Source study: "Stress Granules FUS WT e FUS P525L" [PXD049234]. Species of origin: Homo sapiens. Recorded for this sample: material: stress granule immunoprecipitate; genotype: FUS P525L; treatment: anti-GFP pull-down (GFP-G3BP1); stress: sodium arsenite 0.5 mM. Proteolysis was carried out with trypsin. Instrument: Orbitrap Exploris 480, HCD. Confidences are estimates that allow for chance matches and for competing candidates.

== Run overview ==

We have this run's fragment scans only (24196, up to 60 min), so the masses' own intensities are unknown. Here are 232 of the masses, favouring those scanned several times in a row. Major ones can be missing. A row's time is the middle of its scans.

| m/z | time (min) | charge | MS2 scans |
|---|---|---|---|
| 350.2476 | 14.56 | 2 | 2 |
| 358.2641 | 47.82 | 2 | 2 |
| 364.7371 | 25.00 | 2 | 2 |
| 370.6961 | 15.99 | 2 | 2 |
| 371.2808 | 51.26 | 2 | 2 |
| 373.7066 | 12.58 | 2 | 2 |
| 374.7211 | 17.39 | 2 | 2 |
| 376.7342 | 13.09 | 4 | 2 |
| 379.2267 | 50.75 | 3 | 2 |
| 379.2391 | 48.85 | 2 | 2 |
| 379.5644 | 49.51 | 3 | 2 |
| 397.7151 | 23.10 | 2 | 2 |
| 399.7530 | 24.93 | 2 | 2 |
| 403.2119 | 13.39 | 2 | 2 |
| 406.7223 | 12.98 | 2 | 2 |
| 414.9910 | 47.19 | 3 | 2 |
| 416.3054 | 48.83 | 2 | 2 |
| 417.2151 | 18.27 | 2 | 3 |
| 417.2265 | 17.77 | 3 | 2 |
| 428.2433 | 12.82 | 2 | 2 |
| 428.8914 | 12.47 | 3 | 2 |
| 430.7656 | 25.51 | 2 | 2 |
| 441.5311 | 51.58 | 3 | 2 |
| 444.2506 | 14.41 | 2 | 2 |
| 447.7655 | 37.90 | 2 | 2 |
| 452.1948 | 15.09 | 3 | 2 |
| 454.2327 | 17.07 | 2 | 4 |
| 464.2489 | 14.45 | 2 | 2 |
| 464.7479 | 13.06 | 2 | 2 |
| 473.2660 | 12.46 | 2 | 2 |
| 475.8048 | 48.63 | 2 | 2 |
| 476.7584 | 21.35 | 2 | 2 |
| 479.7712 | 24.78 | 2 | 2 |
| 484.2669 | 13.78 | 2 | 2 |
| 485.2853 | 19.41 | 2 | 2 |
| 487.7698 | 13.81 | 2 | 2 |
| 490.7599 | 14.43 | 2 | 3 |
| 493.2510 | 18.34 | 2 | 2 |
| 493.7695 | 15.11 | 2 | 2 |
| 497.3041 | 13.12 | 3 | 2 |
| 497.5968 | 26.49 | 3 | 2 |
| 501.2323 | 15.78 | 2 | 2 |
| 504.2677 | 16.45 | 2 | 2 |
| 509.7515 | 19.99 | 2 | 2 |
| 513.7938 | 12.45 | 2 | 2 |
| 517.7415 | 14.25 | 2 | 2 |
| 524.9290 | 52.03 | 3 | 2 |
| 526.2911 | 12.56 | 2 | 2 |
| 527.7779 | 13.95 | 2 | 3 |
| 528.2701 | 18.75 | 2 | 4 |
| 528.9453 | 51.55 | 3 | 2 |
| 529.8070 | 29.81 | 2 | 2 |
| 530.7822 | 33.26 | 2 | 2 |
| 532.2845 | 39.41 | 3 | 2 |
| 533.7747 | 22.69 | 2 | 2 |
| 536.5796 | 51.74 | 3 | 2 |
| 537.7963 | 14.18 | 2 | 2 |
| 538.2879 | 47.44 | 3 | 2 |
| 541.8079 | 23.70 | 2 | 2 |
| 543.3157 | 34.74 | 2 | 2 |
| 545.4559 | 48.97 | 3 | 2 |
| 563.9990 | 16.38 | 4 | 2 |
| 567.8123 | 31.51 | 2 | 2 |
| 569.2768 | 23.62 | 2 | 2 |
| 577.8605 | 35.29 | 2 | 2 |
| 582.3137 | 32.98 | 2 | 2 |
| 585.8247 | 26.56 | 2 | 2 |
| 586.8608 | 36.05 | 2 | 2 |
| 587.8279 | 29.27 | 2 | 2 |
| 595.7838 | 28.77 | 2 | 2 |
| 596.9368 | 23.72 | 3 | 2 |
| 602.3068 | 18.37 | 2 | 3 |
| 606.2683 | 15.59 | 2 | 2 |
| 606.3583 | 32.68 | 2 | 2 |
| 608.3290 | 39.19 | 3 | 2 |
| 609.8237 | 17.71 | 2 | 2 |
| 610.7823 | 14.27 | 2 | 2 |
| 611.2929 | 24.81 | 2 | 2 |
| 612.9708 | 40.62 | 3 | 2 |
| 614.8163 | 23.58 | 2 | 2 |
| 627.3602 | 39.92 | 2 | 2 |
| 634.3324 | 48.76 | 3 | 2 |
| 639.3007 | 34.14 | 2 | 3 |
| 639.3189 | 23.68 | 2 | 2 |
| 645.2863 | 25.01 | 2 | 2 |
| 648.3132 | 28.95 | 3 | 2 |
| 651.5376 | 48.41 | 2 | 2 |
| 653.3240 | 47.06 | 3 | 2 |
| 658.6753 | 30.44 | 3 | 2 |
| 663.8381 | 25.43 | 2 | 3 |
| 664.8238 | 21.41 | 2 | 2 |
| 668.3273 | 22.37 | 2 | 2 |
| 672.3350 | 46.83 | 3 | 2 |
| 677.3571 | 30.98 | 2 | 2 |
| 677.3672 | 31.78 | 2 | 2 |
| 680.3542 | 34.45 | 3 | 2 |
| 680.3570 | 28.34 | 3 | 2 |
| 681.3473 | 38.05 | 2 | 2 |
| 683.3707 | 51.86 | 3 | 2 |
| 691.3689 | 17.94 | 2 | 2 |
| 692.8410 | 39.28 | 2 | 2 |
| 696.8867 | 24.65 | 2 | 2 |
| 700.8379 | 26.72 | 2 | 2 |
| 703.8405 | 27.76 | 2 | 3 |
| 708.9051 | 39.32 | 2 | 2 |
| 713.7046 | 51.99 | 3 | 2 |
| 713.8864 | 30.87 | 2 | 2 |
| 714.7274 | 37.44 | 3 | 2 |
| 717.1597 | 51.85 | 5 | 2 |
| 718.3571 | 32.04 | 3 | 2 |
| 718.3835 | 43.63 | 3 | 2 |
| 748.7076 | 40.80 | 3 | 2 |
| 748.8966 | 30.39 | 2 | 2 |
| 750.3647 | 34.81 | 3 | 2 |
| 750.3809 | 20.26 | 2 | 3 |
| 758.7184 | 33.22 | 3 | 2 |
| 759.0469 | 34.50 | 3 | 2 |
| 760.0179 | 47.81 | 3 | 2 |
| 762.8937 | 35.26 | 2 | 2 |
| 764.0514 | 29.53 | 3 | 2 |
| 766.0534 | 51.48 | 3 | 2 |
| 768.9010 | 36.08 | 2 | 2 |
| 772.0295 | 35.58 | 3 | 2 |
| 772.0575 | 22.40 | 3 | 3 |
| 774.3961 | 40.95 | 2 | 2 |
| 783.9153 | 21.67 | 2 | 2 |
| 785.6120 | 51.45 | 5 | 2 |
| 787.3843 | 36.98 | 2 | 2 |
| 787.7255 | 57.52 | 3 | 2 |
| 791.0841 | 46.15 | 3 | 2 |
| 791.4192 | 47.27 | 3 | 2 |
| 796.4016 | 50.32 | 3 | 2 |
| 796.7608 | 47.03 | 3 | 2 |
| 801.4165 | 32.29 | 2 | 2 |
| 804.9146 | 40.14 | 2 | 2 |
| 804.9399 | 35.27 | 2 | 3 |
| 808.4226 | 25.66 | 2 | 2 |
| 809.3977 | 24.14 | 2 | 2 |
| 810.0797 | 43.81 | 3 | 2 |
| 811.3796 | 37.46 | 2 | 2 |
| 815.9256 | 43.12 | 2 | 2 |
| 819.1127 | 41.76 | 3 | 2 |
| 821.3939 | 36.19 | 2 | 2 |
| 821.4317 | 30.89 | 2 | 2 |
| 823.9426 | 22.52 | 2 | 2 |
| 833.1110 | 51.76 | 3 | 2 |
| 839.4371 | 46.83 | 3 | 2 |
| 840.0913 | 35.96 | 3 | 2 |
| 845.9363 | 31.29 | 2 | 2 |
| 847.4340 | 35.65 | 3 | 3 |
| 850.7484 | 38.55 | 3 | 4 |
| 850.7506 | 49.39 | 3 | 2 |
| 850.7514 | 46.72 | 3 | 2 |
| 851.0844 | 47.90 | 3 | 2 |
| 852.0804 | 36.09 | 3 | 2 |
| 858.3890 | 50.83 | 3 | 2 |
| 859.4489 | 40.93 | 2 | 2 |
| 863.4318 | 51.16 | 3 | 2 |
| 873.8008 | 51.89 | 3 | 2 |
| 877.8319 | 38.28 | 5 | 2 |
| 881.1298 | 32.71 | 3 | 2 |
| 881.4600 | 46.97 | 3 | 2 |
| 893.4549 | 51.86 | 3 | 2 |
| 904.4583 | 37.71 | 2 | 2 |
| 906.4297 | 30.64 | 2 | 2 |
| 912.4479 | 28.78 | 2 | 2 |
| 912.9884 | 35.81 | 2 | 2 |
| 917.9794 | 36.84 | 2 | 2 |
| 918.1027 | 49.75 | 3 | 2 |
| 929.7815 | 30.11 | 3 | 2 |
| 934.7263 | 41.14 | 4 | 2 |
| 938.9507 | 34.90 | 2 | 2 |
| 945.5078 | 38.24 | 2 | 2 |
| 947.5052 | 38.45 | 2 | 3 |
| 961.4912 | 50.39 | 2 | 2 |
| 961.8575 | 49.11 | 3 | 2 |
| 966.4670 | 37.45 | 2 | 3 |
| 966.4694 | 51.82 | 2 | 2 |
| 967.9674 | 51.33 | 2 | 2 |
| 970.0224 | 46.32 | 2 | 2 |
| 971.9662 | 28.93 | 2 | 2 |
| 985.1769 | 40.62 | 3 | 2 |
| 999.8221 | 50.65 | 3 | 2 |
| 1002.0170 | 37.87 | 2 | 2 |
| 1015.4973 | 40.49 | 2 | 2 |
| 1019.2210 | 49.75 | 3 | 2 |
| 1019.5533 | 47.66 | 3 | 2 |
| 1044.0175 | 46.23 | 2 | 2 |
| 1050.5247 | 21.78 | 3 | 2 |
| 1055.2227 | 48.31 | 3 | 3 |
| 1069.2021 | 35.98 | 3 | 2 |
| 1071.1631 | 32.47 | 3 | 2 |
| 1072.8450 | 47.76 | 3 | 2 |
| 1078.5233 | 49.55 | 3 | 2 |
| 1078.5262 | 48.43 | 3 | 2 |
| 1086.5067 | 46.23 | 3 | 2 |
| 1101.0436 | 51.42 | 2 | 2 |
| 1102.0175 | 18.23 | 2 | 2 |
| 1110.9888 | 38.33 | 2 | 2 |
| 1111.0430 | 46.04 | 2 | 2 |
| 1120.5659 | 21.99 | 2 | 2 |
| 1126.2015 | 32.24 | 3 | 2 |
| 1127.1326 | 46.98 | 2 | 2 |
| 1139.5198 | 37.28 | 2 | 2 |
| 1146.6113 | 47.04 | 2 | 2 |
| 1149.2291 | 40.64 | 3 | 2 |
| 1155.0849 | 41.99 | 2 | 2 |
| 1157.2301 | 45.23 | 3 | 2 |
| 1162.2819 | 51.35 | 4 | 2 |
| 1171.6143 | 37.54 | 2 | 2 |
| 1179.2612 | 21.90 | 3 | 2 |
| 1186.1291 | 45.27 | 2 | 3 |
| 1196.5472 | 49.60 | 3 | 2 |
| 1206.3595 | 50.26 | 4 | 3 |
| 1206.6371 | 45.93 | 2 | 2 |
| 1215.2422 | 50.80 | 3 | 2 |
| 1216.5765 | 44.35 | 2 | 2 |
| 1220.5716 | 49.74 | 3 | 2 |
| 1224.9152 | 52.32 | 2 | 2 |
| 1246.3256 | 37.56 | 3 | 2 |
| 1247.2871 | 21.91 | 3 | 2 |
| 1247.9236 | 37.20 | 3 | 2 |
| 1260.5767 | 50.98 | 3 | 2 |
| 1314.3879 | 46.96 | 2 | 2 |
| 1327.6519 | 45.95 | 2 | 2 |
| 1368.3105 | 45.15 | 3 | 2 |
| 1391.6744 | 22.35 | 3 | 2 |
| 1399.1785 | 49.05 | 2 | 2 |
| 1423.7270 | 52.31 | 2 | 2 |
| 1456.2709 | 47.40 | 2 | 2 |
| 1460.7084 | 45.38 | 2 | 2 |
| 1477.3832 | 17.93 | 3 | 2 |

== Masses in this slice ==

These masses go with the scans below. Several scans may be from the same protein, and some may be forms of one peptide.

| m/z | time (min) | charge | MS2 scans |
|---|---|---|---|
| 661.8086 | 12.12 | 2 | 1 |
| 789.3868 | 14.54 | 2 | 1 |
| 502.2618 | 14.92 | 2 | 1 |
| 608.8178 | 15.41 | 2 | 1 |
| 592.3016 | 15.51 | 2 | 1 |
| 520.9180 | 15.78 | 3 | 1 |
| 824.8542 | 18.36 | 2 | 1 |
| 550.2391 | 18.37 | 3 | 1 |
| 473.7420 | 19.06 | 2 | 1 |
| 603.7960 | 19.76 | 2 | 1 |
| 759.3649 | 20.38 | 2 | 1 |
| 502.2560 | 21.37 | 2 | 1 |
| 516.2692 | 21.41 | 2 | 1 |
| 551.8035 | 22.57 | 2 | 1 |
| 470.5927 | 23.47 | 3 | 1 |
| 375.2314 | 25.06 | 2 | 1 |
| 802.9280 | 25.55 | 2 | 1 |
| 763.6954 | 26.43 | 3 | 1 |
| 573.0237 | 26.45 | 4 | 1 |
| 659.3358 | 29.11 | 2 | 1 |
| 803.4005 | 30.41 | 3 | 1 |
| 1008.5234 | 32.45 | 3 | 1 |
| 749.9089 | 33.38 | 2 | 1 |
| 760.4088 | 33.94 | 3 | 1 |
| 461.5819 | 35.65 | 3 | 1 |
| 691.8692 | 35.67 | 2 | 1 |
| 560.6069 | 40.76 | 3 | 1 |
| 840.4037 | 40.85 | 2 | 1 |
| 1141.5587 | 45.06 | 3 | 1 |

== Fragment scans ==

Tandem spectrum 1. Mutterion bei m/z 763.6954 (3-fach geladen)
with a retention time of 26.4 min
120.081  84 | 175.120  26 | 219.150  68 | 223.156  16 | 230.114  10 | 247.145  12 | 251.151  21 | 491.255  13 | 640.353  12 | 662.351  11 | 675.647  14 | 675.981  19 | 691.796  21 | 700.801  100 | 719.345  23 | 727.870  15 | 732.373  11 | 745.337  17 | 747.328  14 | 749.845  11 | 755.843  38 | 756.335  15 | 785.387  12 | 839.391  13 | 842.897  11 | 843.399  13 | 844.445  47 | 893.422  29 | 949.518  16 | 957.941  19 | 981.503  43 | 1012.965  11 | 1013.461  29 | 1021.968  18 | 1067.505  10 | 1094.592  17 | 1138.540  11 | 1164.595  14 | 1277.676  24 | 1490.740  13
Assignments: 175.120 is y1 +R, 640.353 is y5, 844.445 is y7 +GF, 981.503 is y8 +H, 491.255 is y8^2, 1094.592 is y9 +L, 662.351 is y11^2 +TQ, 727.870 is y12^2 +M, 785.387 is y13^2 +D, 842.897 is y14^2 +D, 893.422 is y15^2 +T, 1021.968 is y17^2 +QE, 247.145 is b2 +FV, 1012.965 is y17-H2O^2, 1013.461 is y17-NH3^2, 219.150 is a2, 223.156 is int(LH-CO), 230.114 is int(TQ), 251.151 is int(LH), 120.081 is immonium F, 843.399 is y14^2 isotope
ID: FVQETDDMTQLHGFHQSLR, probability 0.99
From: Centrosomal protein of 128 kDa (CEP128, Q6ZU80)

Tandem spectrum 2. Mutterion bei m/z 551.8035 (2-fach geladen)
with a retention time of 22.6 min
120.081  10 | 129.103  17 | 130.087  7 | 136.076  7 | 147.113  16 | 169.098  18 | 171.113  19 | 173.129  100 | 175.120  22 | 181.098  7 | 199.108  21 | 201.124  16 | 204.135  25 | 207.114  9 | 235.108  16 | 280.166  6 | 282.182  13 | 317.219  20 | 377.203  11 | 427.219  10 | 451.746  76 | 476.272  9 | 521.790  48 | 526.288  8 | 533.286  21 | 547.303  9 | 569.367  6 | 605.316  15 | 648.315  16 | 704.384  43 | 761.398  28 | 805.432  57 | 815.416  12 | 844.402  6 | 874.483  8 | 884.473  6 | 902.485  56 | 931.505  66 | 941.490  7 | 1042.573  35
Assignments: 147.113 is y1 +K, 377.203 is y3 +TE, 476.272 is y4 +V, 605.316 is y5 +E, 704.384 is y6 +V, 805.432 is y7 +T, 902.485 is y8 +P, 451.746 is y8^2, 201.124 is b2 +SL, 129.103 is y1-H2O, 130.087 is y1-NH3, 884.473 is y8-H2O, 280.166 is b3-H2O, 173.129 is a2, 171.113 is int(PT-CO), 181.098 is int(PT-H2O), 199.108 is int(PT), 427.219 is int(PTVE), 526.288 is int(PTVEV)
ID: SLPTVEVTEK, probability 0.99
From: Centrosomal protein of 128 kDa (CEP128, Q6ZU80)

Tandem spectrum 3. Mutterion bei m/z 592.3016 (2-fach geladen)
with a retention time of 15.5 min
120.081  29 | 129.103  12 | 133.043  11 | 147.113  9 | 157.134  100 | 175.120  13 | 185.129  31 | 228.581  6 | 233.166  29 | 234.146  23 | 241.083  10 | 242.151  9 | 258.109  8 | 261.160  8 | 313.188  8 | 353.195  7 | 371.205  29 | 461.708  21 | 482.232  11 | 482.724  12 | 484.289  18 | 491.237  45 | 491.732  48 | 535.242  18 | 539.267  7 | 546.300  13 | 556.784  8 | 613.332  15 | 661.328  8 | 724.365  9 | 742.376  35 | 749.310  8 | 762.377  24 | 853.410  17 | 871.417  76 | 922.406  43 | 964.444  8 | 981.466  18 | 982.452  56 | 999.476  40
Assignments: 147.113 is y1 +K, 234.146 is y2 +S, 371.205 is y3 +H, 484.289 is y4 +L, 613.332 is y5 +E, 742.376 is y6 +E, 871.417 is y7 +E, 999.476 is y8 +Q, 556.784 is y9^2 +L, 185.129 is b2 +AL, 313.188 is b3 +Q, 129.103 is y1-H2O, 353.195 is y3-H2O, 724.365 is y6-H2O, 853.410 is y7-H2O, 981.466 is y8-H2O, 982.452 is y8-NH3, 491.237 is y8-H2O^2, 491.732 is y8-NH3^2, 157.134 is a2, 242.151 is int(LQ), 258.109 is int(QE)
ID: ALQEEELHSK, probability 0.99
From: Centrosomal protein of 128 kDa (CEP128, Q6ZU80)

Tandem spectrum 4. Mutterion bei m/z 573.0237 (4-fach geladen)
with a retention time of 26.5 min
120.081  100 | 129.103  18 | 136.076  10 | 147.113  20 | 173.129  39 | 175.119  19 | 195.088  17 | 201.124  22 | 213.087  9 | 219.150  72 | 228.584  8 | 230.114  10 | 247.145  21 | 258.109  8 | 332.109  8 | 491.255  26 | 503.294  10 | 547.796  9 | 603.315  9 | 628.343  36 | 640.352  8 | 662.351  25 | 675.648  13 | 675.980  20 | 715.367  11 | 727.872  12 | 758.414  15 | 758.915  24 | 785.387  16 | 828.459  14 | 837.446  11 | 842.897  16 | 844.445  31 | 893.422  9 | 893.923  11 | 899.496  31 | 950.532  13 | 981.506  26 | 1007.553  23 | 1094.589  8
The same neutral mass as scan 1, in a different charge state and at about the same time. The peaks in common include scan 1's y8, y8^2, y9, y11^2, y12^2, y13^2, y14^2 and y15^2.
Assignments: 175.119 is y1 +R, 503.294 is y4 +QSL, 640.352 is y5 +H, 844.445 is y7 +GF, 981.506 is y8 +H, 491.255 is y8^2, 1094.589 is y9 +L, 547.796 is y9^2, 662.351 is y11^2 +TQ, 727.872 is y12^2 +M, 785.387 is y13^2 +D, 842.897 is y14^2 +D, 893.422 is y15^2 +T, 247.145 is b2 +FV, 603.315 is y10-NH3^2, 219.150 is a2, 173.129 is int(SL-CO), 195.088 is int(HG), 201.124 is int(SL), 230.114 is int(TQ), 258.109 is int(QE), 332.109 is int(TDD), 120.081 is immonium F, 893.923 is y15^2 isotope
ID: FVQETDDMTQLHGFHQSLR, probability 0.99
From: Centrosomal protein of 128 kDa (CEP128, Q6ZU80)

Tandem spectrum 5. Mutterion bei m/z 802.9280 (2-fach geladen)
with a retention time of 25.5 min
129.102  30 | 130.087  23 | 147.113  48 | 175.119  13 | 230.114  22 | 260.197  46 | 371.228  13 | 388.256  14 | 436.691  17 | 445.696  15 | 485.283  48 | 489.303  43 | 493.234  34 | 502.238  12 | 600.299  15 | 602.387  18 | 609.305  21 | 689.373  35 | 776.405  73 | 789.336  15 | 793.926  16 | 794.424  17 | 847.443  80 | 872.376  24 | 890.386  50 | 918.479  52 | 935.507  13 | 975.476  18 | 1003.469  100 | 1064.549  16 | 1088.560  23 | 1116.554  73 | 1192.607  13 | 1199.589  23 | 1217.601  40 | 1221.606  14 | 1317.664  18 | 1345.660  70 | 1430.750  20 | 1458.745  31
Assignments: 147.113 is y1 +K, 260.197 is y2 +L, 388.256 is y3 +Q, 489.303 is y4 +T, 602.387 is y5 +I, 789.336 is b7, 890.386 is b8 +T, 445.696 is b8^2, 1003.469 is b9 +I, 502.238 is b9^2, 1116.554 is b10 +I, 1217.601 is b11 +T, 609.305 is b11^2, 1345.660 is b12 +Q, 1458.745 is b13 +L, 129.102 is y1-H2O, 130.087 is y1-NH3, 371.228 is y3-NH3, 872.376 is b8-H2O, 436.691 is b8-H2O^2, 493.234 is b9-H2O^2, 1199.589 is b11-H2O, 600.299 is b11-H2O^2, 975.476 is a9, 1088.560 is a10, 1317.664 is a12, 1430.750 is a13, 793.926 is precursor-H2O^2, 230.114 is int(TQ), 794.424 is precursor-H2O^2 isotope
ID: SRDEETATIITQLK, probability 0.99
From: Centrosomal protein of 128 kDa (CEP128, Q6ZU80)

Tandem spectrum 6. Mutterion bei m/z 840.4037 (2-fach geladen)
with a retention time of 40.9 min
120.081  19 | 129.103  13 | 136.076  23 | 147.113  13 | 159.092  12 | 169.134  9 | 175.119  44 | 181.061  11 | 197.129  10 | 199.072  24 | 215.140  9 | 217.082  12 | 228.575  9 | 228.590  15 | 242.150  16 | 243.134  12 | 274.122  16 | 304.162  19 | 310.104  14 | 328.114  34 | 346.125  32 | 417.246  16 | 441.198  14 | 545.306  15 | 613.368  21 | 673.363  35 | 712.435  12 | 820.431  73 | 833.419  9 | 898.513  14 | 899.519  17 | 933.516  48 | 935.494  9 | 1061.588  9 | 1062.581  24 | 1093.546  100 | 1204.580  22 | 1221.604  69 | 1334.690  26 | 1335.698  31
Assignments: 175.119 is y1 +R, 304.162 is y2 +E, 417.246 is y3 +I, 545.306 is y4 +Q, 673.363 is y5 +Q, 820.431 is y6 +F, 933.516 is y7 +L, 1093.546 is y8 +C[+57.0215], 1221.604 is y9 +Q, 1334.690 is y10 +L, 217.082 is b2 +ES, 346.125 is b3 +E, 1204.580 is y9-NH3, 199.072 is b2-H2O, 328.114 is b3-H2O, 441.198 is b4-H2O, 215.140 is int(EL-CO), 242.150 is int(LQ), 243.134 is int(EL), 274.122 is int(C[+57.0215]L), 120.081 is immonium F, 1335.698 is y10 isotope
ID: ESELQC[+57.0215]LFQQIER, probability 0.99
From: Centrosomal protein of 128 kDa (CEP128, Q6ZU80)

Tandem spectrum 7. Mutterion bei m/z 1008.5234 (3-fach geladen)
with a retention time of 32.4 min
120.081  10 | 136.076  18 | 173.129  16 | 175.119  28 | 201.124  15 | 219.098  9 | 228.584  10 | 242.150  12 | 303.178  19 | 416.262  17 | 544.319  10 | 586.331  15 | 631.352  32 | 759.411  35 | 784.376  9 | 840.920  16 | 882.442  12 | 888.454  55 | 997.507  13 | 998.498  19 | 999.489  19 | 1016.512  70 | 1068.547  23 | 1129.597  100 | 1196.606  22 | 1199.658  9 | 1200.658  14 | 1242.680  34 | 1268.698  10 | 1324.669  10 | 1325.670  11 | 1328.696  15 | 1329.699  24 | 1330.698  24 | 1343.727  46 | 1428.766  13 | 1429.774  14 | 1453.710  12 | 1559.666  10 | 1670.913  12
Assignments: 175.119 is y1 +R, 303.178 is y2 +Q, 416.262 is y3 +I, 544.319 is y4 +Q, 631.352 is y5 +S, 759.411 is y6 +Q, 888.454 is y7 +E, 1016.512 is y8 +Q, 1129.597 is y9 +L, 1242.680 is y10 +I, 1343.727 is y11 +T, 201.124 is b2 +SL, 997.507 is b9, 1068.547 is b10 +A, 1196.606 is b11 +Q, 1324.669 is b12 +Q, 1453.710 is b13 +E, 784.376 is b14^2 +N, 840.920 is b15^2 +L, 998.498 is y8-H2O, 999.489 is y8-NH3, 882.442 is b16-H2O^2, 173.129 is a2, 242.150 is int(LQ), 120.081 is immonium F, 1325.670 is b12 isotope
ID: SLSFPQHSLAQQENLTILQEQSQIQR, probability 0.99
From: Centrosomal protein of 295 kDa (CEP295, Q9C0D2)

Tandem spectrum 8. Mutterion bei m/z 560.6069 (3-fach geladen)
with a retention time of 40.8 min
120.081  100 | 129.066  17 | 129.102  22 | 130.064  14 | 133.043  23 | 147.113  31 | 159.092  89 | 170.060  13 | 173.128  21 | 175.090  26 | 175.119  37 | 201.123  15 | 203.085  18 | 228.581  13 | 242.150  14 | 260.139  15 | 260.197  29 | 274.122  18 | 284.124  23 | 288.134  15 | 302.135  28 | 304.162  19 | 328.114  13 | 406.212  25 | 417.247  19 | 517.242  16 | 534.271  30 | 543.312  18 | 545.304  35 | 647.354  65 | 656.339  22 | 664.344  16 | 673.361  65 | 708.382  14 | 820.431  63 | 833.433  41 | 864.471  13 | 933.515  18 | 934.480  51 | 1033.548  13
Same neutral mass as scan 6, at another charge and at about the same time. Recurring here: scan 6's y1, y2, y3, y4, y5, y6 and y7.
Assignments: 175.119 is y1 +R, 304.162 is y2 +E, 417.247 is y3 +I, 545.304 is y4 +Q, 673.361 is y5 +Q, 820.431 is y6 +F, 933.515 is y7 +L, 656.339 is y5-NH3, 328.114 is b3-H2O, 120.081 is immonium F, 133.043 is immonium C(cam)
ID: ESELQC[+57.0215]LFQQIER, probability 0.99
From: Centrosomal protein of 128 kDa (CEP128, Q6ZU80)
Further peaks fit a co-eluting peptide: MAAASTLVTWLQC[+57.0215]VK (3+, m/z 560.29): 147.113 is y1, 203.085 is b2, 274.122 is b3, 406.212 is y3, 534.271 is y4, 647.354 is y5, 833.433 is y6, 934.480 is y7, 1033.548 is y8

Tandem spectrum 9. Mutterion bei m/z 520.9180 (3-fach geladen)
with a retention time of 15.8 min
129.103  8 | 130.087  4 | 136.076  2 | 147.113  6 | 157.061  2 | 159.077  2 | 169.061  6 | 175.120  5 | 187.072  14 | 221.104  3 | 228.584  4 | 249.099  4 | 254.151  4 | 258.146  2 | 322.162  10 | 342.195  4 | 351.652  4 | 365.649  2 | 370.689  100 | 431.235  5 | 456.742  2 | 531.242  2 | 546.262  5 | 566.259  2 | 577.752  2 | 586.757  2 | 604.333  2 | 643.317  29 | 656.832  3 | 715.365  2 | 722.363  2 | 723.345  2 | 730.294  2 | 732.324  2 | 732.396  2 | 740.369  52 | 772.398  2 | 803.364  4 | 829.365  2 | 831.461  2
Assignments: 147.113 is y1 +K, 604.333 is y5, 732.396 is y6 +Q, 831.461 is y7 +V, 656.832 is y11^2, 249.099 is b2 +[-17.0265]-QH, 730.294 is b6, 365.649 is b6^2, 829.365 is b7 +V, 586.757 is b10^2 +QSQ, 129.103 is y1-H2O, 130.087 is y1-NH3, 258.146 is y2-H2O, 715.365 is y6-NH3, 577.752 is b10-H2O^2, 221.104 is a2
ID: [-17.0265]-QHDQTHVQSQLEK, probability 0.90
From: Centrosomal protein of 57 kDa (CEP57, Q86XR8)
Further peaks fit a co-eluting peptide: EGIPPDQQR (2+, m/z 520.26): 175.120 is y1, 187.072 is b2, 431.235 is y3, 546.262 is y4, 643.317 is y5, 740.369 is y6

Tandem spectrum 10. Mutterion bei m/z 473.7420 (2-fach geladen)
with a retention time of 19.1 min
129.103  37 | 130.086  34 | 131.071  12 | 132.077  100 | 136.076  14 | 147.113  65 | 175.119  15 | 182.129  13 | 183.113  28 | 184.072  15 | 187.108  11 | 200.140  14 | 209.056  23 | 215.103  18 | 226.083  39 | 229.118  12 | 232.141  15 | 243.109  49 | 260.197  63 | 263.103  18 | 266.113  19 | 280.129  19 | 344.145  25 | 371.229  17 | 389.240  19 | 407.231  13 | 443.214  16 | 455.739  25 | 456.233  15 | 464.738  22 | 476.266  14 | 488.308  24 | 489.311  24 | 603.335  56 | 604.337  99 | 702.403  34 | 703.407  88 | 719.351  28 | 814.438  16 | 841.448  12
Assignments: 175.119 is y1 +R, 232.141 is y2 +G, 476.266 is y4 +ML, 719.351 is y6 +DQ, 200.140 is a2, 464.738 is precursor-H2O^2
ID: QVDQMLGR, probability 0.85; or DLDDVLEK, probability 0.05
Different peptides fit this precursor.
From: Centrosomal protein of 128 kDa (CEP128, Q6ZU80)
Further peaks fit a co-eluting peptide: NQVDVEIK (2+, m/z 472.76): 147.113 is y1, 243.109 is b2, 260.197 is y2, 389.240 is y3, 488.308 is y4, 603.335 is y5, 702.403 is y6

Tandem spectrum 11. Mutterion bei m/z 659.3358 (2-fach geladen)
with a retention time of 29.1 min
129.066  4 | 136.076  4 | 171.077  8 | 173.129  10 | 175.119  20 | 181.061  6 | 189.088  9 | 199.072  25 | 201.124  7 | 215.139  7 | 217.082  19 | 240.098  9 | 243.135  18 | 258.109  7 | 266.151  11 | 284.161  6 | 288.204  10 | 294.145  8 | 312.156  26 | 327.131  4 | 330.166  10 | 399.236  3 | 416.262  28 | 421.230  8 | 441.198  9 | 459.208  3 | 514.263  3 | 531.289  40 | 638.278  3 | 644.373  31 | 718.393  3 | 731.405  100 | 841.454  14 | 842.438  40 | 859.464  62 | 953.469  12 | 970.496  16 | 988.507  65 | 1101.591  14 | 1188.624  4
Assignments: 175.119 is y1 +R, 288.204 is y2 +L, 416.262 is y3 +Q, 531.289 is y4 +D, 644.373 is y5 +I, 731.405 is y6 +S, 859.464 is y7 +Q, 988.507 is y8 +E, 1101.591 is y9 +L, 1188.624 is y10 +S, 217.082 is b2 +ES, 330.166 is b3 +L, 459.208 is b4 +E, 399.236 is y3-NH3, 514.263 is y4-NH3, 841.454 is y7-H2O, 842.438 is y7-NH3, 421.230 is y7-H2O^2, 970.496 is y8-H2O, 199.072 is b2-H2O, 312.156 is b3-H2O, 441.198 is b4-H2O, 189.088 is a2, 173.129 is int(SL-CO), 201.124 is int(SL), 215.139 is int(LE-CO), 240.098 is int(EQ-H2O), 243.135 is int(LE), 258.109 is int(EQ)
ID: ESLEQSIDQLR, probability 0.99
From: Centrosomal protein of 128 kDa (CEP128, Q6ZU80)

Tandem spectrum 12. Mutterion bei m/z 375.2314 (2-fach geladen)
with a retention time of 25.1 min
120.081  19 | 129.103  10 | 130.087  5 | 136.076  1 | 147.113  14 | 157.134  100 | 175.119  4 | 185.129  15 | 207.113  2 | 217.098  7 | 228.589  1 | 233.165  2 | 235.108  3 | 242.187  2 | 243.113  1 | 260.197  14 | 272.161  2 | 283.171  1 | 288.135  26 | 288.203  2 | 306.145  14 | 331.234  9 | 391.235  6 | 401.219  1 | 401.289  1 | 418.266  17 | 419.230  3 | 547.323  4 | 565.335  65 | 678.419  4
Assignments: 147.113 is y1 +K, 260.197 is y2 +L, 331.234 is y3 +A, 418.266 is y4 +S, 565.335 is y5 +F, 283.171 is y5^2, 678.419 is y6 +I, 185.129 is b2 +AI, 419.230 is b4 +FS, 129.103 is y1-H2O, 130.087 is y1-NH3, 242.187 is y2-H2O, 547.323 is y5-H2O, 401.219 is b4-H2O, 157.134 is a2, 391.235 is a4, 207.113 is int(FS-CO), 217.098 is int(FS-H2O), 235.108 is int(FS), 272.161 is int(SAL), 288.135 is int(FSA-H2O), 306.145 is int(FSA), 120.081 is immonium F
ID: AIFSALK, probability 0.99
From: Centrosomal protein of 57 kDa (CEP57, Q86XR8)

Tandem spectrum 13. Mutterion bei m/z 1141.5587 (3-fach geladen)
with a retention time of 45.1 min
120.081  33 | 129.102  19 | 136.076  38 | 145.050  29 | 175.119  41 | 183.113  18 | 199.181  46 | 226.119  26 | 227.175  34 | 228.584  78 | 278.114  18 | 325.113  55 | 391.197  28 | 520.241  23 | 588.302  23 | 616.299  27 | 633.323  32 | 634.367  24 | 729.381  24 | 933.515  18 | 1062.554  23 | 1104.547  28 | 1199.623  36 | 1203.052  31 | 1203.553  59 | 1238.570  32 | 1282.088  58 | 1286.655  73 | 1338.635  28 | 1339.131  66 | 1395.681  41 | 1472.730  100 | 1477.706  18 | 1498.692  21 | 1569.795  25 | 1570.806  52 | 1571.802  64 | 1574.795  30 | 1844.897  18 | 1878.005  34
Assignments: 175.119 is y1 +R, 634.367 is y5, 933.515 is y8 +GEI, 1062.554 is y9 +E, 1199.623 is y10 +H, 1286.655 is y11 +S, 1472.730 is y12 +W, 1571.802 is y13 +V, 1844.897 is y15 +C[+57.0215]L, 1203.052 is y20^2, 1238.570 is y21^2 +A, 1282.088 is y22^2 +S, 1338.635 is y23^2 +I, 227.175 is b2 +LL, 633.323 is b5 +ENY, 616.299 is b5-NH3, 729.381 is b6-NH3, 199.181 is a2, 278.114 is int(NY), 391.197 is int(NYL), 520.241 is int(LENY), 120.081 is immonium F, 136.076 is immonium Y, 1203.553 is y20^2 isotope, 1339.131 is y23^2 isotope
ID: LLENYLISAGEDC[+57.0215]VC[+57.0215]LVWSHEGEILQAFR picked at isotope +1, probability 0.99
From: tRNA (34-2'-O)-methyltransferase regulator WDR6 (WDR6, Q9NNW5)

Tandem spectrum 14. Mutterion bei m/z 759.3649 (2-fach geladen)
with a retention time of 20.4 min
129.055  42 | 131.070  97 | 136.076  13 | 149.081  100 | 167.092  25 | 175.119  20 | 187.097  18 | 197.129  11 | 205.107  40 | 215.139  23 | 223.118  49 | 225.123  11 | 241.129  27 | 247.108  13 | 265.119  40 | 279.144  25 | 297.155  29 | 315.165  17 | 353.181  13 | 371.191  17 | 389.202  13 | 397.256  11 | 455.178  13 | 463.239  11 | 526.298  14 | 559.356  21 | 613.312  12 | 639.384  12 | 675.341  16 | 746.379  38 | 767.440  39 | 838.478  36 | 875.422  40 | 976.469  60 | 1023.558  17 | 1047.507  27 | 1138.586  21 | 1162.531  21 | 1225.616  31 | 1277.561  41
Assignments: 397.256 is y3 +HLK, 526.298 is y4 +E, 639.384 is y5 +I, 767.440 is y7 +GA, 838.478 is y8 +A, 1023.558 is y10 +GQ, 1138.586 is y11 +N[+0.9840], 1225.616 is y12 +S, 613.312 is y12^2, 265.119 is a2, 371.191 is int(GAIE), 136.076 is immonium Y
ID: EYSN[+0.9840]GQAGAIEHLK, probability 0.99
From: Centrosomal protein of 128 kDa (CEP128, Q6ZU80)

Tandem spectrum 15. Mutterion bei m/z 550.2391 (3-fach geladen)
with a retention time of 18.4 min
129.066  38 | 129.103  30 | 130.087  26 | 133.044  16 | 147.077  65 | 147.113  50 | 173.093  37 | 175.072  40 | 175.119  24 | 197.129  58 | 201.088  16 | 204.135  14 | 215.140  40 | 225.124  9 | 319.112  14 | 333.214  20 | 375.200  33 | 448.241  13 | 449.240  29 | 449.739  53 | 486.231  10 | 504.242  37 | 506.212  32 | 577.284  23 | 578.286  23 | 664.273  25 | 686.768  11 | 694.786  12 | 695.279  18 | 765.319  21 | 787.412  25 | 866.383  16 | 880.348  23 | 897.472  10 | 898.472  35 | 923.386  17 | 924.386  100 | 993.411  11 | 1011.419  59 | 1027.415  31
Assignments: 175.119 is y1 +R, 375.200 is y3 +AE, 504.242 is y4 +E, 664.273 is y5 +C[+57.0215], 765.319 is y6 +T, 880.348 is y7 +D, 1027.415 is y8 +F, 486.231 is y4-H2O, 694.786 is y11-H2O^2, 695.279 is y11-NH3^2, 225.124 is b2-H2O, 866.383 is b7-H2O, 215.140 is a2, 133.044 is immonium C(cam)
ID: EIQNHFDTC[+57.0215]EAER, probability 0.99
From: Centrosomal protein of 128 kDa (CEP128, Q6ZU80)

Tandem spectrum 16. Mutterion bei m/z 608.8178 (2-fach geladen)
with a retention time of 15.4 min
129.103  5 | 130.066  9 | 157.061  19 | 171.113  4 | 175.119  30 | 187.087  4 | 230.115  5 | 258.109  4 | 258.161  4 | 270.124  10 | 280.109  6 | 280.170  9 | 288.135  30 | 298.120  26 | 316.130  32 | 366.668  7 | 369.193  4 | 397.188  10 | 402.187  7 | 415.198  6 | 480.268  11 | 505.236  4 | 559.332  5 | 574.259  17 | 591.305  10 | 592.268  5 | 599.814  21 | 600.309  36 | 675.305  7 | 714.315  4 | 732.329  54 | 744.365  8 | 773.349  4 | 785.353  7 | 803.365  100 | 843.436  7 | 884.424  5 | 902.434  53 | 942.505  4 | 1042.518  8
Assignments: 175.119 is y1 +R, 559.332 is y4 +RVE, 480.268 is y8^2, 258.109 is b2 +QE, 1042.518 is b9, 744.365 is y6-NH3, 843.436 is y7-NH3, 942.505 is y8-NH3, 230.115 is a2, 599.814 is precursor-H2O^2, 600.309 is precursor-NH3^2
ID: QEVVSDRVER, probability 0.90
From: Centrosomal protein of 128 kDa (CEP128, Q6ZU80)

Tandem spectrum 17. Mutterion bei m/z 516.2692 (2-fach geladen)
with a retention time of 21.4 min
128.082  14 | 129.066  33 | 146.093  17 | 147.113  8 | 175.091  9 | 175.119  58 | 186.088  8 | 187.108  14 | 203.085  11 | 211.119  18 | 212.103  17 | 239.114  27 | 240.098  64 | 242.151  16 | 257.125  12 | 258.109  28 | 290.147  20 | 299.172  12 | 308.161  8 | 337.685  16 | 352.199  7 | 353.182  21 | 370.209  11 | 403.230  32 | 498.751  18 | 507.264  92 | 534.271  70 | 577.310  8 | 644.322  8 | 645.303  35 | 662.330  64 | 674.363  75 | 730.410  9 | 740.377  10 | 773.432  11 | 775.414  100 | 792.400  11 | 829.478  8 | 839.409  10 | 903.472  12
Assignments: 175.119 is y1 +R, 290.147 is y2 +D, 403.230 is y3 +L, 534.271 is y4 +M, 662.330 is y5 +Q, 775.414 is y6 +L, 903.472 is y7 +Q, 257.125 is b2 +QQ, 370.209 is b3 +L, 644.322 is y5-H2O, 645.303 is y5-NH3, 239.114 is b2-H2O, 240.098 is b2-NH3, 352.199 is b3-H2O, 353.182 is b3-NH3, 839.409 is b7-H2O, 507.264 is precursor-H2O^2, 242.151 is int(QL)
ID: QQLQMLDR, probability 0.99
From: Centrosomal protein of 128 kDa (CEP128, Q6ZU80)

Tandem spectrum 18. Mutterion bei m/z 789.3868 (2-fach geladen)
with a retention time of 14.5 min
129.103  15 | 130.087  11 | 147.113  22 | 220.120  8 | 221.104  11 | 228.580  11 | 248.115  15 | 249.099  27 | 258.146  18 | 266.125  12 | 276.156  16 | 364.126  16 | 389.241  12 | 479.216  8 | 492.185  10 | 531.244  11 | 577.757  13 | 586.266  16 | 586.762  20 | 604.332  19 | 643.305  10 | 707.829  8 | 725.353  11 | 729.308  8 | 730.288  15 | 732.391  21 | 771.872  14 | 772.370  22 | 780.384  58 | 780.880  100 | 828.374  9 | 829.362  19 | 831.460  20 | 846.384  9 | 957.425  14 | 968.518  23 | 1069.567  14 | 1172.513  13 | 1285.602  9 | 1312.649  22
Against scan 9, this peptide measures about 17.03 Da heavier. The peaks in common include scan 9's y1, y5, y6 and y7. Moved by the same mass: that scan's b2 to 266.125, b7 to 846.384.
Assignments: 147.113 is y1 +K, 276.156 is y2 +E, 389.241 is y3 +L, 604.332 is y5 +SQ, 732.391 is y6 +Q, 831.460 is y7 +V, 968.518 is y8 +H, 1069.567 is y9 +T, 1312.649 is y11 +DQ, 725.353 is y12^2 +H, 266.125 is b2 +QH, 846.384 is b7, 531.244 is b9^2 +QS, 129.103 is y1-H2O, 130.087 is y1-NH3, 258.146 is y2-H2O, 248.115 is b2-H2O, 249.099 is b2-NH3, 364.126 is b3-NH3, 492.185 is b4-NH3, 729.308 is b6-H2O, 730.288 is b6-NH3, 828.374 is b7-H2O, 829.362 is b7-NH3, 957.425 is b8-NH3, 479.216 is b8-NH3^2, 1172.513 is b10-NH3, 586.266 is b10-H2O^2, 586.762 is b10-NH3^2, 1285.602 is b11-NH3, 643.305 is b11-NH3^2, 707.829 is b12-NH3^2, 780.384 is precursor-H2O^2, 780.880 is precursor-NH3^2
ID: QHDQTHVQSQLEK, probability 0.99
From: Centrosomal protein of 57 kDa (CEP57, Q86XR8)

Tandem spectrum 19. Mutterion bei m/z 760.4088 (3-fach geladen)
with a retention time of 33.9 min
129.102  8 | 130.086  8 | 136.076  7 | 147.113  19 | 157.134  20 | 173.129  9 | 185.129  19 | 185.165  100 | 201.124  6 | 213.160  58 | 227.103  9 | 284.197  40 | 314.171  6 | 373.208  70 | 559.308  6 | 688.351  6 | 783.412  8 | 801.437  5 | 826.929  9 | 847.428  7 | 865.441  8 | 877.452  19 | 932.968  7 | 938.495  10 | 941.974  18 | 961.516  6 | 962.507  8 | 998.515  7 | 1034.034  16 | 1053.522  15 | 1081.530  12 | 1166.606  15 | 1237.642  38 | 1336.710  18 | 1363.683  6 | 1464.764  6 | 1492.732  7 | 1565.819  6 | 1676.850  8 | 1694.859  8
Assignments: 147.113 is y1 +K, 373.208 is y3 +PE, 559.308 is y5 +SV, 688.351 is y6 +E, 801.437 is y7 +L, 938.495 is y8 +H, 1053.522 is y9 +D, 1166.606 is y10 +L, 1237.642 is y11 +A, 1336.710 is y12 +V, 1464.764 is y13 +Q, 1565.819 is y14 +T, 783.412 is y14^2, 826.929 is y15^2 +S, 877.452 is y16^2 +T, 941.974 is y17^2 +E, 998.515 is y18^2 +L, 1034.034 is y19^2 +A, 213.160 is b2 +VI, 284.197 is b3 +A, 129.102 is y1-H2O, 130.086 is y1-NH3, 932.968 is y17-H2O^2, 185.165 is a2, 157.134 is int(IA-CO), 185.129 is int(IA), 227.103 is int(PE), 314.171 is int(ALE)
ID: VIALETSTQVALDHLESVPEK, probability 0.99
From: Centrosomal protein of 128 kDa (CEP128, Q6ZU80)

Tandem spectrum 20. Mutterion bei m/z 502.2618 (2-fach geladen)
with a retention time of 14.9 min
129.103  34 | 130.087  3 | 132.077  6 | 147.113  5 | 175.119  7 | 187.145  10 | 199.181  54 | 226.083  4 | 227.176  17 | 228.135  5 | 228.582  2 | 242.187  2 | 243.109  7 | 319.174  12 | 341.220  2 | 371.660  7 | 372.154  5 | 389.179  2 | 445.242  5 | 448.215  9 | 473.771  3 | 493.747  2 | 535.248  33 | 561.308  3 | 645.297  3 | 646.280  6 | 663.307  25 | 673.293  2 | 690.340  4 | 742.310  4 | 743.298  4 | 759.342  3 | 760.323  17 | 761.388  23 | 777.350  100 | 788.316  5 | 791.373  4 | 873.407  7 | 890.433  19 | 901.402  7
Assignments: 175.119 is y1 +R, 319.174 is y3 +GS, 448.215 is y4 +E, 535.248 is y5 +S, 663.307 is y6 +Q, 777.350 is y7 +N, 389.179 is y7^2, 890.433 is y8 +L, 227.176 is b2 +LL, 341.220 is b3 +N, 645.297 is y6-H2O, 646.280 is y6-NH3, 759.342 is y7-H2O, 760.323 is y7-NH3, 873.407 is y8-NH3, 199.181 is a2, 493.747 is precursor-NH3^2, 228.135 is int(LN), 243.109 is int(NQ)
ID: LLNQSEGSR, probability 0.99
From: Centrosomal protein of 128 kDa (CEP128, Q6ZU80)

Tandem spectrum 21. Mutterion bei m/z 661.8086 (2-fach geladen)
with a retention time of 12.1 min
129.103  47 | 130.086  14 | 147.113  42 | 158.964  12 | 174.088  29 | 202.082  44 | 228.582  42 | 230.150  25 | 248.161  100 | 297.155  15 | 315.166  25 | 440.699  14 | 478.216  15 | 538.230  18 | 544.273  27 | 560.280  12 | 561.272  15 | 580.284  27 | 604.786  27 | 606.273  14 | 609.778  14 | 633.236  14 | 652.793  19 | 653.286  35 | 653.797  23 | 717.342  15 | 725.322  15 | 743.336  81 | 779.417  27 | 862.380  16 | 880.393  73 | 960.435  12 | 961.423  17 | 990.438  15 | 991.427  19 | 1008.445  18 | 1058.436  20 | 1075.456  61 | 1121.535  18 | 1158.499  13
Assignments: 147.113 is y1 +K, 248.161 is y2 +T, 478.216 is y4 +DD, 606.273 is y5 +Q, 743.336 is y6 +H, 880.393 is y7 +H, 440.699 is y7^2, 1008.445 is y8 +Q, 1121.535 is y9 +L, 561.272 is y9^2, 604.786 is y10^2 +S, 202.082 is b2 +NS, 315.166 is b3 +L, 580.284 is b5 +QH, 717.342 is b6 +H, 960.435 is b8 +QD, 1075.456 is b9 +D, 538.230 is b9^2, 129.103 is y1-H2O, 130.086 is y1-NH3, 230.150 is y2-H2O, 725.322 is y6-H2O, 862.380 is y7-H2O, 990.438 is y8-H2O, 991.427 is y8-NH3, 297.155 is b3-H2O, 1058.436 is b9-NH3, 1158.499 is b10-H2O, 174.088 is a2
ID: NSLQHHQDDTK, probability 0.99
From: Centrosomal protein of 128 kDa (CEP128, Q6ZU80)

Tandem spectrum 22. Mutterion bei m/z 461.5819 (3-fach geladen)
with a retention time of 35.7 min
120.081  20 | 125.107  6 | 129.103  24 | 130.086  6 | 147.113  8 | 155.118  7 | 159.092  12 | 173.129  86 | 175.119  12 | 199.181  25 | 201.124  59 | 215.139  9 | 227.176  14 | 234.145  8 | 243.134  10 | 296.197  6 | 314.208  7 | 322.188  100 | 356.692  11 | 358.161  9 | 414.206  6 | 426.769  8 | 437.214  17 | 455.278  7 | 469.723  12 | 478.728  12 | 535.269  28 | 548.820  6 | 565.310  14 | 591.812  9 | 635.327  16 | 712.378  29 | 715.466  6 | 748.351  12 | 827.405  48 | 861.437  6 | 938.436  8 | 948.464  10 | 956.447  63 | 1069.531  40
Assignments: 175.119 is y1 +R, 322.188 is y2 +F, 437.214 is y3 +D, 565.310 is y4 +K, 712.378 is y5 +F, 356.692 is y5^2, 827.405 is y6 +D, 414.206 is y6^2, 956.447 is y7 +E, 478.728 is y7^2, 1069.531 is y8 +L, 535.269 is y8^2, 591.812 is y9^2 +L, 635.327 is y10^2 +S, 201.124 is b2 +LS, 314.208 is b3 +L, 938.436 is y7-H2O, 469.723 is y7-H2O^2, 296.197 is b3-H2O, 173.129 is a2, 199.181 is int(LL-CO), 215.139 is int(LE-CO), 227.176 is int(LL), 243.134 is int(LE), 358.161 is int(LED), 120.081 is immonium F
ID: LSLLEDFKDFR, probability 0.99
From: Centrosomal protein of 128 kDa (CEP128, Q6ZU80)

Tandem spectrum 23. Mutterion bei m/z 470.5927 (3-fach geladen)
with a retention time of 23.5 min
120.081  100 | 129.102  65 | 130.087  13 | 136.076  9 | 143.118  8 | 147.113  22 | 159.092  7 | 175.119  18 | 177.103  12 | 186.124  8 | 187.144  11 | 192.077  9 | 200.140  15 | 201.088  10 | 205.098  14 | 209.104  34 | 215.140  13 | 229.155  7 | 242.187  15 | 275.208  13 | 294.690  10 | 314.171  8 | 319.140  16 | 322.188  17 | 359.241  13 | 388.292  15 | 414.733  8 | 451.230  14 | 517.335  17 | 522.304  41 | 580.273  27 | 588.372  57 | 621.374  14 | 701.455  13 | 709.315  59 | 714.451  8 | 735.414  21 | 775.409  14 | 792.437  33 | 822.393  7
Assignments: 147.113 is y1 +K, 275.208 is y2 +K, 388.292 is y3 +L, 517.335 is y4 +E, 588.372 is y5 +A, 294.690 is y5^2, 701.455 is y6 +I, 209.104 is b2 +AH, 322.188 is b3 +L, 451.230 is b4 +E, 580.273 is b5 +E, 709.315 is b6 +E, 822.393 is b7 +I, 129.102 is y1-H2O, 130.087 is y1-NH3, 314.171 is int(EIA)
ID: AHLEEEIAELKK, probability 0.99
From: Centrosomal protein of 128 kDa (CEP128, Q6ZU80)

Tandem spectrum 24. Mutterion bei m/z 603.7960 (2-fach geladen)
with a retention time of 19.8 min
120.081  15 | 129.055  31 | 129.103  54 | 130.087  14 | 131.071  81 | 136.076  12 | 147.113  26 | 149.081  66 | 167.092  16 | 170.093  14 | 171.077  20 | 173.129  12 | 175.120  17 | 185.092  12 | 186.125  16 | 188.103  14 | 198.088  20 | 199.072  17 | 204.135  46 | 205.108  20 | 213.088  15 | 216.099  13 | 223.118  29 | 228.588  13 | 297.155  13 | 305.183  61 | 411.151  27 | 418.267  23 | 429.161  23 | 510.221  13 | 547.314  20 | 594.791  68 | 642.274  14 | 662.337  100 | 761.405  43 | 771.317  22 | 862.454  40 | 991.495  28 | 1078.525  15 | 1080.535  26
Assignments: 147.113 is y1 +K, 204.135 is y2 +G, 305.183 is y3 +T, 418.267 is y4 +L, 547.314 is y5 +E, 662.337 is y6 +D, 761.405 is y7 +V, 862.454 is y8 +T, 991.495 is y9 +E, 1078.525 is y10 +S, 216.099 is b2 +QS, 129.103 is y1-H2O, 130.087 is y1-NH3, 186.125 is y2-H2O, 198.088 is b2-H2O, 199.072 is b2-NH3, 429.161 is b4-NH3, 642.274 is b6-H2O, 771.317 is b7-H2O, 188.103 is a2, 594.791 is precursor-H2O^2
ID: QSETVDELTGK, probability 0.99
From: Centrosomal protein of 128 kDa (CEP128, Q6ZU80)

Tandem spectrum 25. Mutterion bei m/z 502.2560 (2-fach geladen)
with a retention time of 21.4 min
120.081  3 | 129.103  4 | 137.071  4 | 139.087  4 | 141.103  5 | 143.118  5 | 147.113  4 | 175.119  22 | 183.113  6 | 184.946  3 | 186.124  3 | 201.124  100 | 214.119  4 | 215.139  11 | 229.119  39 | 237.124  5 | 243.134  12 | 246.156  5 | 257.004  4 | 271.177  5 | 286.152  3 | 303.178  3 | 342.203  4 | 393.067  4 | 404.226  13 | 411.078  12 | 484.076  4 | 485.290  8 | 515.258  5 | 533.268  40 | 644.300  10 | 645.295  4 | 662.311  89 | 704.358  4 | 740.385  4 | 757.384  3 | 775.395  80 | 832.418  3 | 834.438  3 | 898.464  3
Assignments: 175.119 is y1 +R, 303.178 is y2 +Q, 404.226 is y3 +T, 533.268 is y4 +E, 662.311 is y5 +E, 775.395 is y6 +L, 229.119 is b2 +DL, 342.203 is b3 +L, 286.152 is y2-NH3, 515.258 is y4-H2O, 644.300 is y5-H2O, 757.384 is y6-H2O, 201.124 is a2, 215.139 is int(LE-CO), 243.134 is int(LE)
ID: DLLEETQR, probability 0.99
From: Centrosomal protein of 128 kDa (CEP128, Q6ZU80)

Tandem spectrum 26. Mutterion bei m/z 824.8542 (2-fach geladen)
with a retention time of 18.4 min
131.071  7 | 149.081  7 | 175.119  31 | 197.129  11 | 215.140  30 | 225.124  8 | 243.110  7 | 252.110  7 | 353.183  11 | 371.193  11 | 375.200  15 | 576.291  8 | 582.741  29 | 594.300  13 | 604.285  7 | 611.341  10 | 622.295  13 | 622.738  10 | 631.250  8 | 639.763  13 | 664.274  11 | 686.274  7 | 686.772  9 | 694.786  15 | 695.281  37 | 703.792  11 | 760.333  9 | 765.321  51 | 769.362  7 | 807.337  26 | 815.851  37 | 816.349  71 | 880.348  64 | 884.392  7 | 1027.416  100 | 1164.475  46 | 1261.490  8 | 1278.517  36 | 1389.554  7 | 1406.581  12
The same neutral mass as scan 15, at another charge and at about the same time. Shared peaks include that scan's y1, y3, y5, y6, y7 and y8.
Assignments: 175.119 is y1 +R, 375.200 is y3 +AE, 664.274 is y5 +C[+57.0215]E, 765.321 is y6 +T, 880.348 is y7 +D, 1027.416 is y8 +F, 1164.475 is y9 +H, 582.741 is y9^2, 1278.517 is y10 +N, 639.763 is y10^2, 1406.581 is y11 +Q, 703.792 is y11^2, 760.333 is y12^2 +I, 371.193 is b3 +EIQ, 622.295 is b5 +NH, 769.362 is b6 +F, 884.392 is b7 +D, 1261.490 is y10-NH3, 631.250 is y10-NH3^2, 1389.554 is y11-NH3, 694.786 is y11-H2O^2, 695.281 is y11-NH3^2, 225.124 is b2-H2O, 353.183 is b3-H2O, 604.285 is b5-H2O, 215.140 is a2, 594.300 is a5, 815.851 is precursor-H2O^2, 816.349 is precursor-NH3^2, 243.110 is int(QN), 252.110 is int(NH)
ID: EIQNHFDTC[+57.0215]EAER, probability 0.99
From: Centrosomal protein of 128 kDa (CEP128, Q6ZU80)

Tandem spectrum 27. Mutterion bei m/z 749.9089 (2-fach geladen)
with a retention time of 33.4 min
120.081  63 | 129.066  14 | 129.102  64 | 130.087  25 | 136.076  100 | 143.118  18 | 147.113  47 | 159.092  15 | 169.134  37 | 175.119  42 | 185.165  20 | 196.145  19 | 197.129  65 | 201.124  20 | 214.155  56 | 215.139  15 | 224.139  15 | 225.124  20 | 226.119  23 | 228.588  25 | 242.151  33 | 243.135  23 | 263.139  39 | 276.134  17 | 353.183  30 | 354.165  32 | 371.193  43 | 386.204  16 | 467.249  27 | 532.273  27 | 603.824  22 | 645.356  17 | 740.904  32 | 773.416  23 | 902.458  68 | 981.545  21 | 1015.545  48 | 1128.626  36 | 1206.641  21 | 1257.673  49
Assignments: 147.113 is y1 +K, 532.273 is y4 +EQQ, 645.356 is y5 +I, 773.416 is y6 +Q, 902.458 is y7 +E, 1015.545 is y8 +L, 1128.626 is y9 +L, 1257.673 is y10 +E, 242.151 is b2 +QL, 371.193 is b3 +E, 129.102 is y1-H2O, 130.087 is y1-NH3, 386.204 is y3-NH3, 224.139 is b2-H2O, 225.124 is b2-NH3, 353.183 is b3-H2O, 354.165 is b3-NH3, 467.249 is b4-NH3, 1206.641 is b10-H2O, 214.155 is a2, 740.904 is precursor-H2O^2, 215.139 is int(LE-CO), 243.135 is int(LE)
ID: QLELLEQIEQQK, probability 0.99
From: Centrosomal protein of 295 kDa (CEP295, Q9C0D2)

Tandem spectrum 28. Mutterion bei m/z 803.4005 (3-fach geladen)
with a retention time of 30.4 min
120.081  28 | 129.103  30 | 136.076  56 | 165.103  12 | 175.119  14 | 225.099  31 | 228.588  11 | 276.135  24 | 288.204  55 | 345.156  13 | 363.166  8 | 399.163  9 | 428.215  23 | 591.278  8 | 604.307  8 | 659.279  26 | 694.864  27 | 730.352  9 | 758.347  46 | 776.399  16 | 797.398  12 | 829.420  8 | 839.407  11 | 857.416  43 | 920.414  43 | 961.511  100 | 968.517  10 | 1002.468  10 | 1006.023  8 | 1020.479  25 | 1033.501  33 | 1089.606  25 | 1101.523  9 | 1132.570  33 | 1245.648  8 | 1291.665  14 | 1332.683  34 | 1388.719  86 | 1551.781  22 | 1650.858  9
Assignments: 175.119 is y1 +R, 288.204 is y2 +L, 604.307 is y5 +NSD, 961.511 is y8 +PFL, 1089.606 is y9 +K, 1291.665 is y11 +SD, 1388.719 is y12 +P, 694.864 is y12^2, 1551.781 is y13 +Y, 776.399 is y13^2, 1650.858 is y14 +V, 225.099 is b2 +HS, 399.163 is b4 +SS, 659.279 is b6 +PY, 758.347 is b7 +V, 857.416 is b8 +V, 1020.479 is b9 +Y, 839.407 is b8-H2O, 1002.468 is b9-H2O, 730.352 is a7, 829.420 is a8, 797.398 is precursor-H2O^3, 428.215 is int(PSDK), 120.081 is immonium F, 136.076 is immonium Y
ID: HSSSPYVVYPSDKPFLNSDLR, probability 0.99
From: Centrosomal protein of 57 kDa (CEP57, Q86XR8)

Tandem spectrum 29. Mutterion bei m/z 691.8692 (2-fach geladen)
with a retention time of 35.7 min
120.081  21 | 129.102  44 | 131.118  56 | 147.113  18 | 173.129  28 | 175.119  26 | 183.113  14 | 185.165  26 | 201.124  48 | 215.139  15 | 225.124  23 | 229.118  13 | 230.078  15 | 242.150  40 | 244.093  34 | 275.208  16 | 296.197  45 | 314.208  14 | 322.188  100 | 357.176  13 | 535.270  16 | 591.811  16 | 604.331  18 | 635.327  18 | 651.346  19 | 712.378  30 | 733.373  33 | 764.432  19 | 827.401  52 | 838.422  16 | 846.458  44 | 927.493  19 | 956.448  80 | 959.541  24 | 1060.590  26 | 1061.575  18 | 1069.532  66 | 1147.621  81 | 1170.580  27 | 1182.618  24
Same neutral mass as scan 22, at another charge and at about the same time. Recurring here: scan 22's y2, y5, y6, y7, y8, y8^2, y9^2 and y10^2.
Assignments: 175.119 is y1 +R, 322.188 is y2 +F, 712.378 is y5 +FKD, 827.401 is y6 +D, 956.448 is y7 +E, 1069.532 is y8 +L, 535.270 is y8^2, 1182.618 is y9 +L, 591.811 is y9^2, 635.327 is y10^2 +S, 201.124 is b2 +LS, 314.208 is b3 +L, 183.113 is b2-H2O, 296.197 is b3-H2O, 173.129 is a2, 120.081 is immonium F
ID: LSLLEDFKDFR, probability 0.99
From: Centrosomal protein of 128 kDa (CEP128, Q6ZU80)
Further peaks fit a co-eluting peptide: LQNELDNVSTLLEEAEKK (3+, m/z 691.70): 147.113 is y1, 242.150 is b2, 275.208 is y2, 604.331 is y5, 733.373 is y6, 846.458 is y7, 959.541 is y8, 1060.590 is y9, 1147.621 is y10

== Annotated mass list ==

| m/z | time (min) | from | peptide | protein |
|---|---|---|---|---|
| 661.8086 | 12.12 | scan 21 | NSLQHHQDDTK | CEP128 |
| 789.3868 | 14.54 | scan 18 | QHDQTHVQSQLEK | CEP57 |
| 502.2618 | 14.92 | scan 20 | LLNQSEGSR | CEP128 |
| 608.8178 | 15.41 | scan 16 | QEVVSDRVER | CEP128 |
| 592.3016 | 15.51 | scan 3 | ALQEEELHSK | CEP128 |
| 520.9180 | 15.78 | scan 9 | [-17.0265]-QHDQTHVQSQLEK | CEP57 |
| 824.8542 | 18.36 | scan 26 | EIQNHFDTC[+57.0215]EAER | CEP128 |
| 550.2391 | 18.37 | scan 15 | EIQNHFDTC[+57.0215]EAER | CEP128 |
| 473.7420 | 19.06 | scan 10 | QVDQMLGR | CEP128 |
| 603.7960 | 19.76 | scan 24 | QSETVDELTGK | CEP128 |
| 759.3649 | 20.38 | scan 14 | EYSN[+0.9840]GQAGAIEHLK | CEP128 |
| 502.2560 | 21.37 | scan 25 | DLLEETQR | CEP128 |
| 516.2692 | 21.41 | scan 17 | QQLQMLDR | CEP128 |
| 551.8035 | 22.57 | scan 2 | SLPTVEVTEK | CEP128 |
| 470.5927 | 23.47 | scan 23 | AHLEEEIAELKK | CEP128 |
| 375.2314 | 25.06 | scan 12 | AIFSALK | CEP57 |
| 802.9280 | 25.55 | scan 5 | SRDEETATIITQLK | CEP128 |
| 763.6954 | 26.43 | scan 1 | FVQETDDMTQLHGFHQSLR | CEP128 |
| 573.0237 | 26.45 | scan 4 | FVQETDDMTQLHGFHQSLR | CEP128 |
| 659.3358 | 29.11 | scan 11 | ESLEQSIDQLR | CEP128 |
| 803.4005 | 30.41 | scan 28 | HSSSPYVVYPSDKPFLNSDLR | CEP57 |
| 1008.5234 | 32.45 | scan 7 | SLSFPQHSLAQQENLTILQEQSQIQR | CEP295 |
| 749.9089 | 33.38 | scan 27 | QLELLEQIEQQK | CEP295 |
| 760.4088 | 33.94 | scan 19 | VIALETSTQVALDHLESVPEK | CEP128 |
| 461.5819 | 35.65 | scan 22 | LSLLEDFKDFR | CEP128 |
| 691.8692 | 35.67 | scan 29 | LSLLEDFKDFR | CEP128 |
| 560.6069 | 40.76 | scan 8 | ESELQC[+57.0215]LFQQIER | CEP128 |
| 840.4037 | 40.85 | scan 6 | ESELQC[+57.0215]LFQQIER | CEP128 |
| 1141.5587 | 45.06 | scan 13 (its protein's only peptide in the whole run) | LLENYLISAGEDC[+57.0215]VC[+57.0215]LVWSHEGEILQAFR picked at isotope +1 | WDR6 (rests on one peptide) |

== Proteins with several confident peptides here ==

- Scans 1, 2, 3, 4, 5, 6, 8, 10, 11, 14, 15, 16, 17, 19, 20, 21, 22, 23, 24, 25, 26 and 29: 18 peptides of Centrosomal protein of 128 kDa (CEP128, Q6ZU80). These scans cover residues 31-40, 57-64, 67-91, 151-169, 213-222, 294-302, 415-422, 425-437, 507-517, 554-563, 610-621, 674-687, 910-922, 936-943, 955-986 and 1007-1017 of its 1094 residues.
- Scans 7 and 27: 2 peptides of Centrosomal protein of 295 kDa (CEP295, Q9C0D2). These scans cover residues 522-533 and 1149-1174 of its 2601 residues.
- Scans 9, 12, 18 and 28: 3 peptides of Centrosomal protein of 57 kDa (CEP57, Q86XR8). These scans cover residues 31-51, 68-74 and 176-188 of its 500 residues.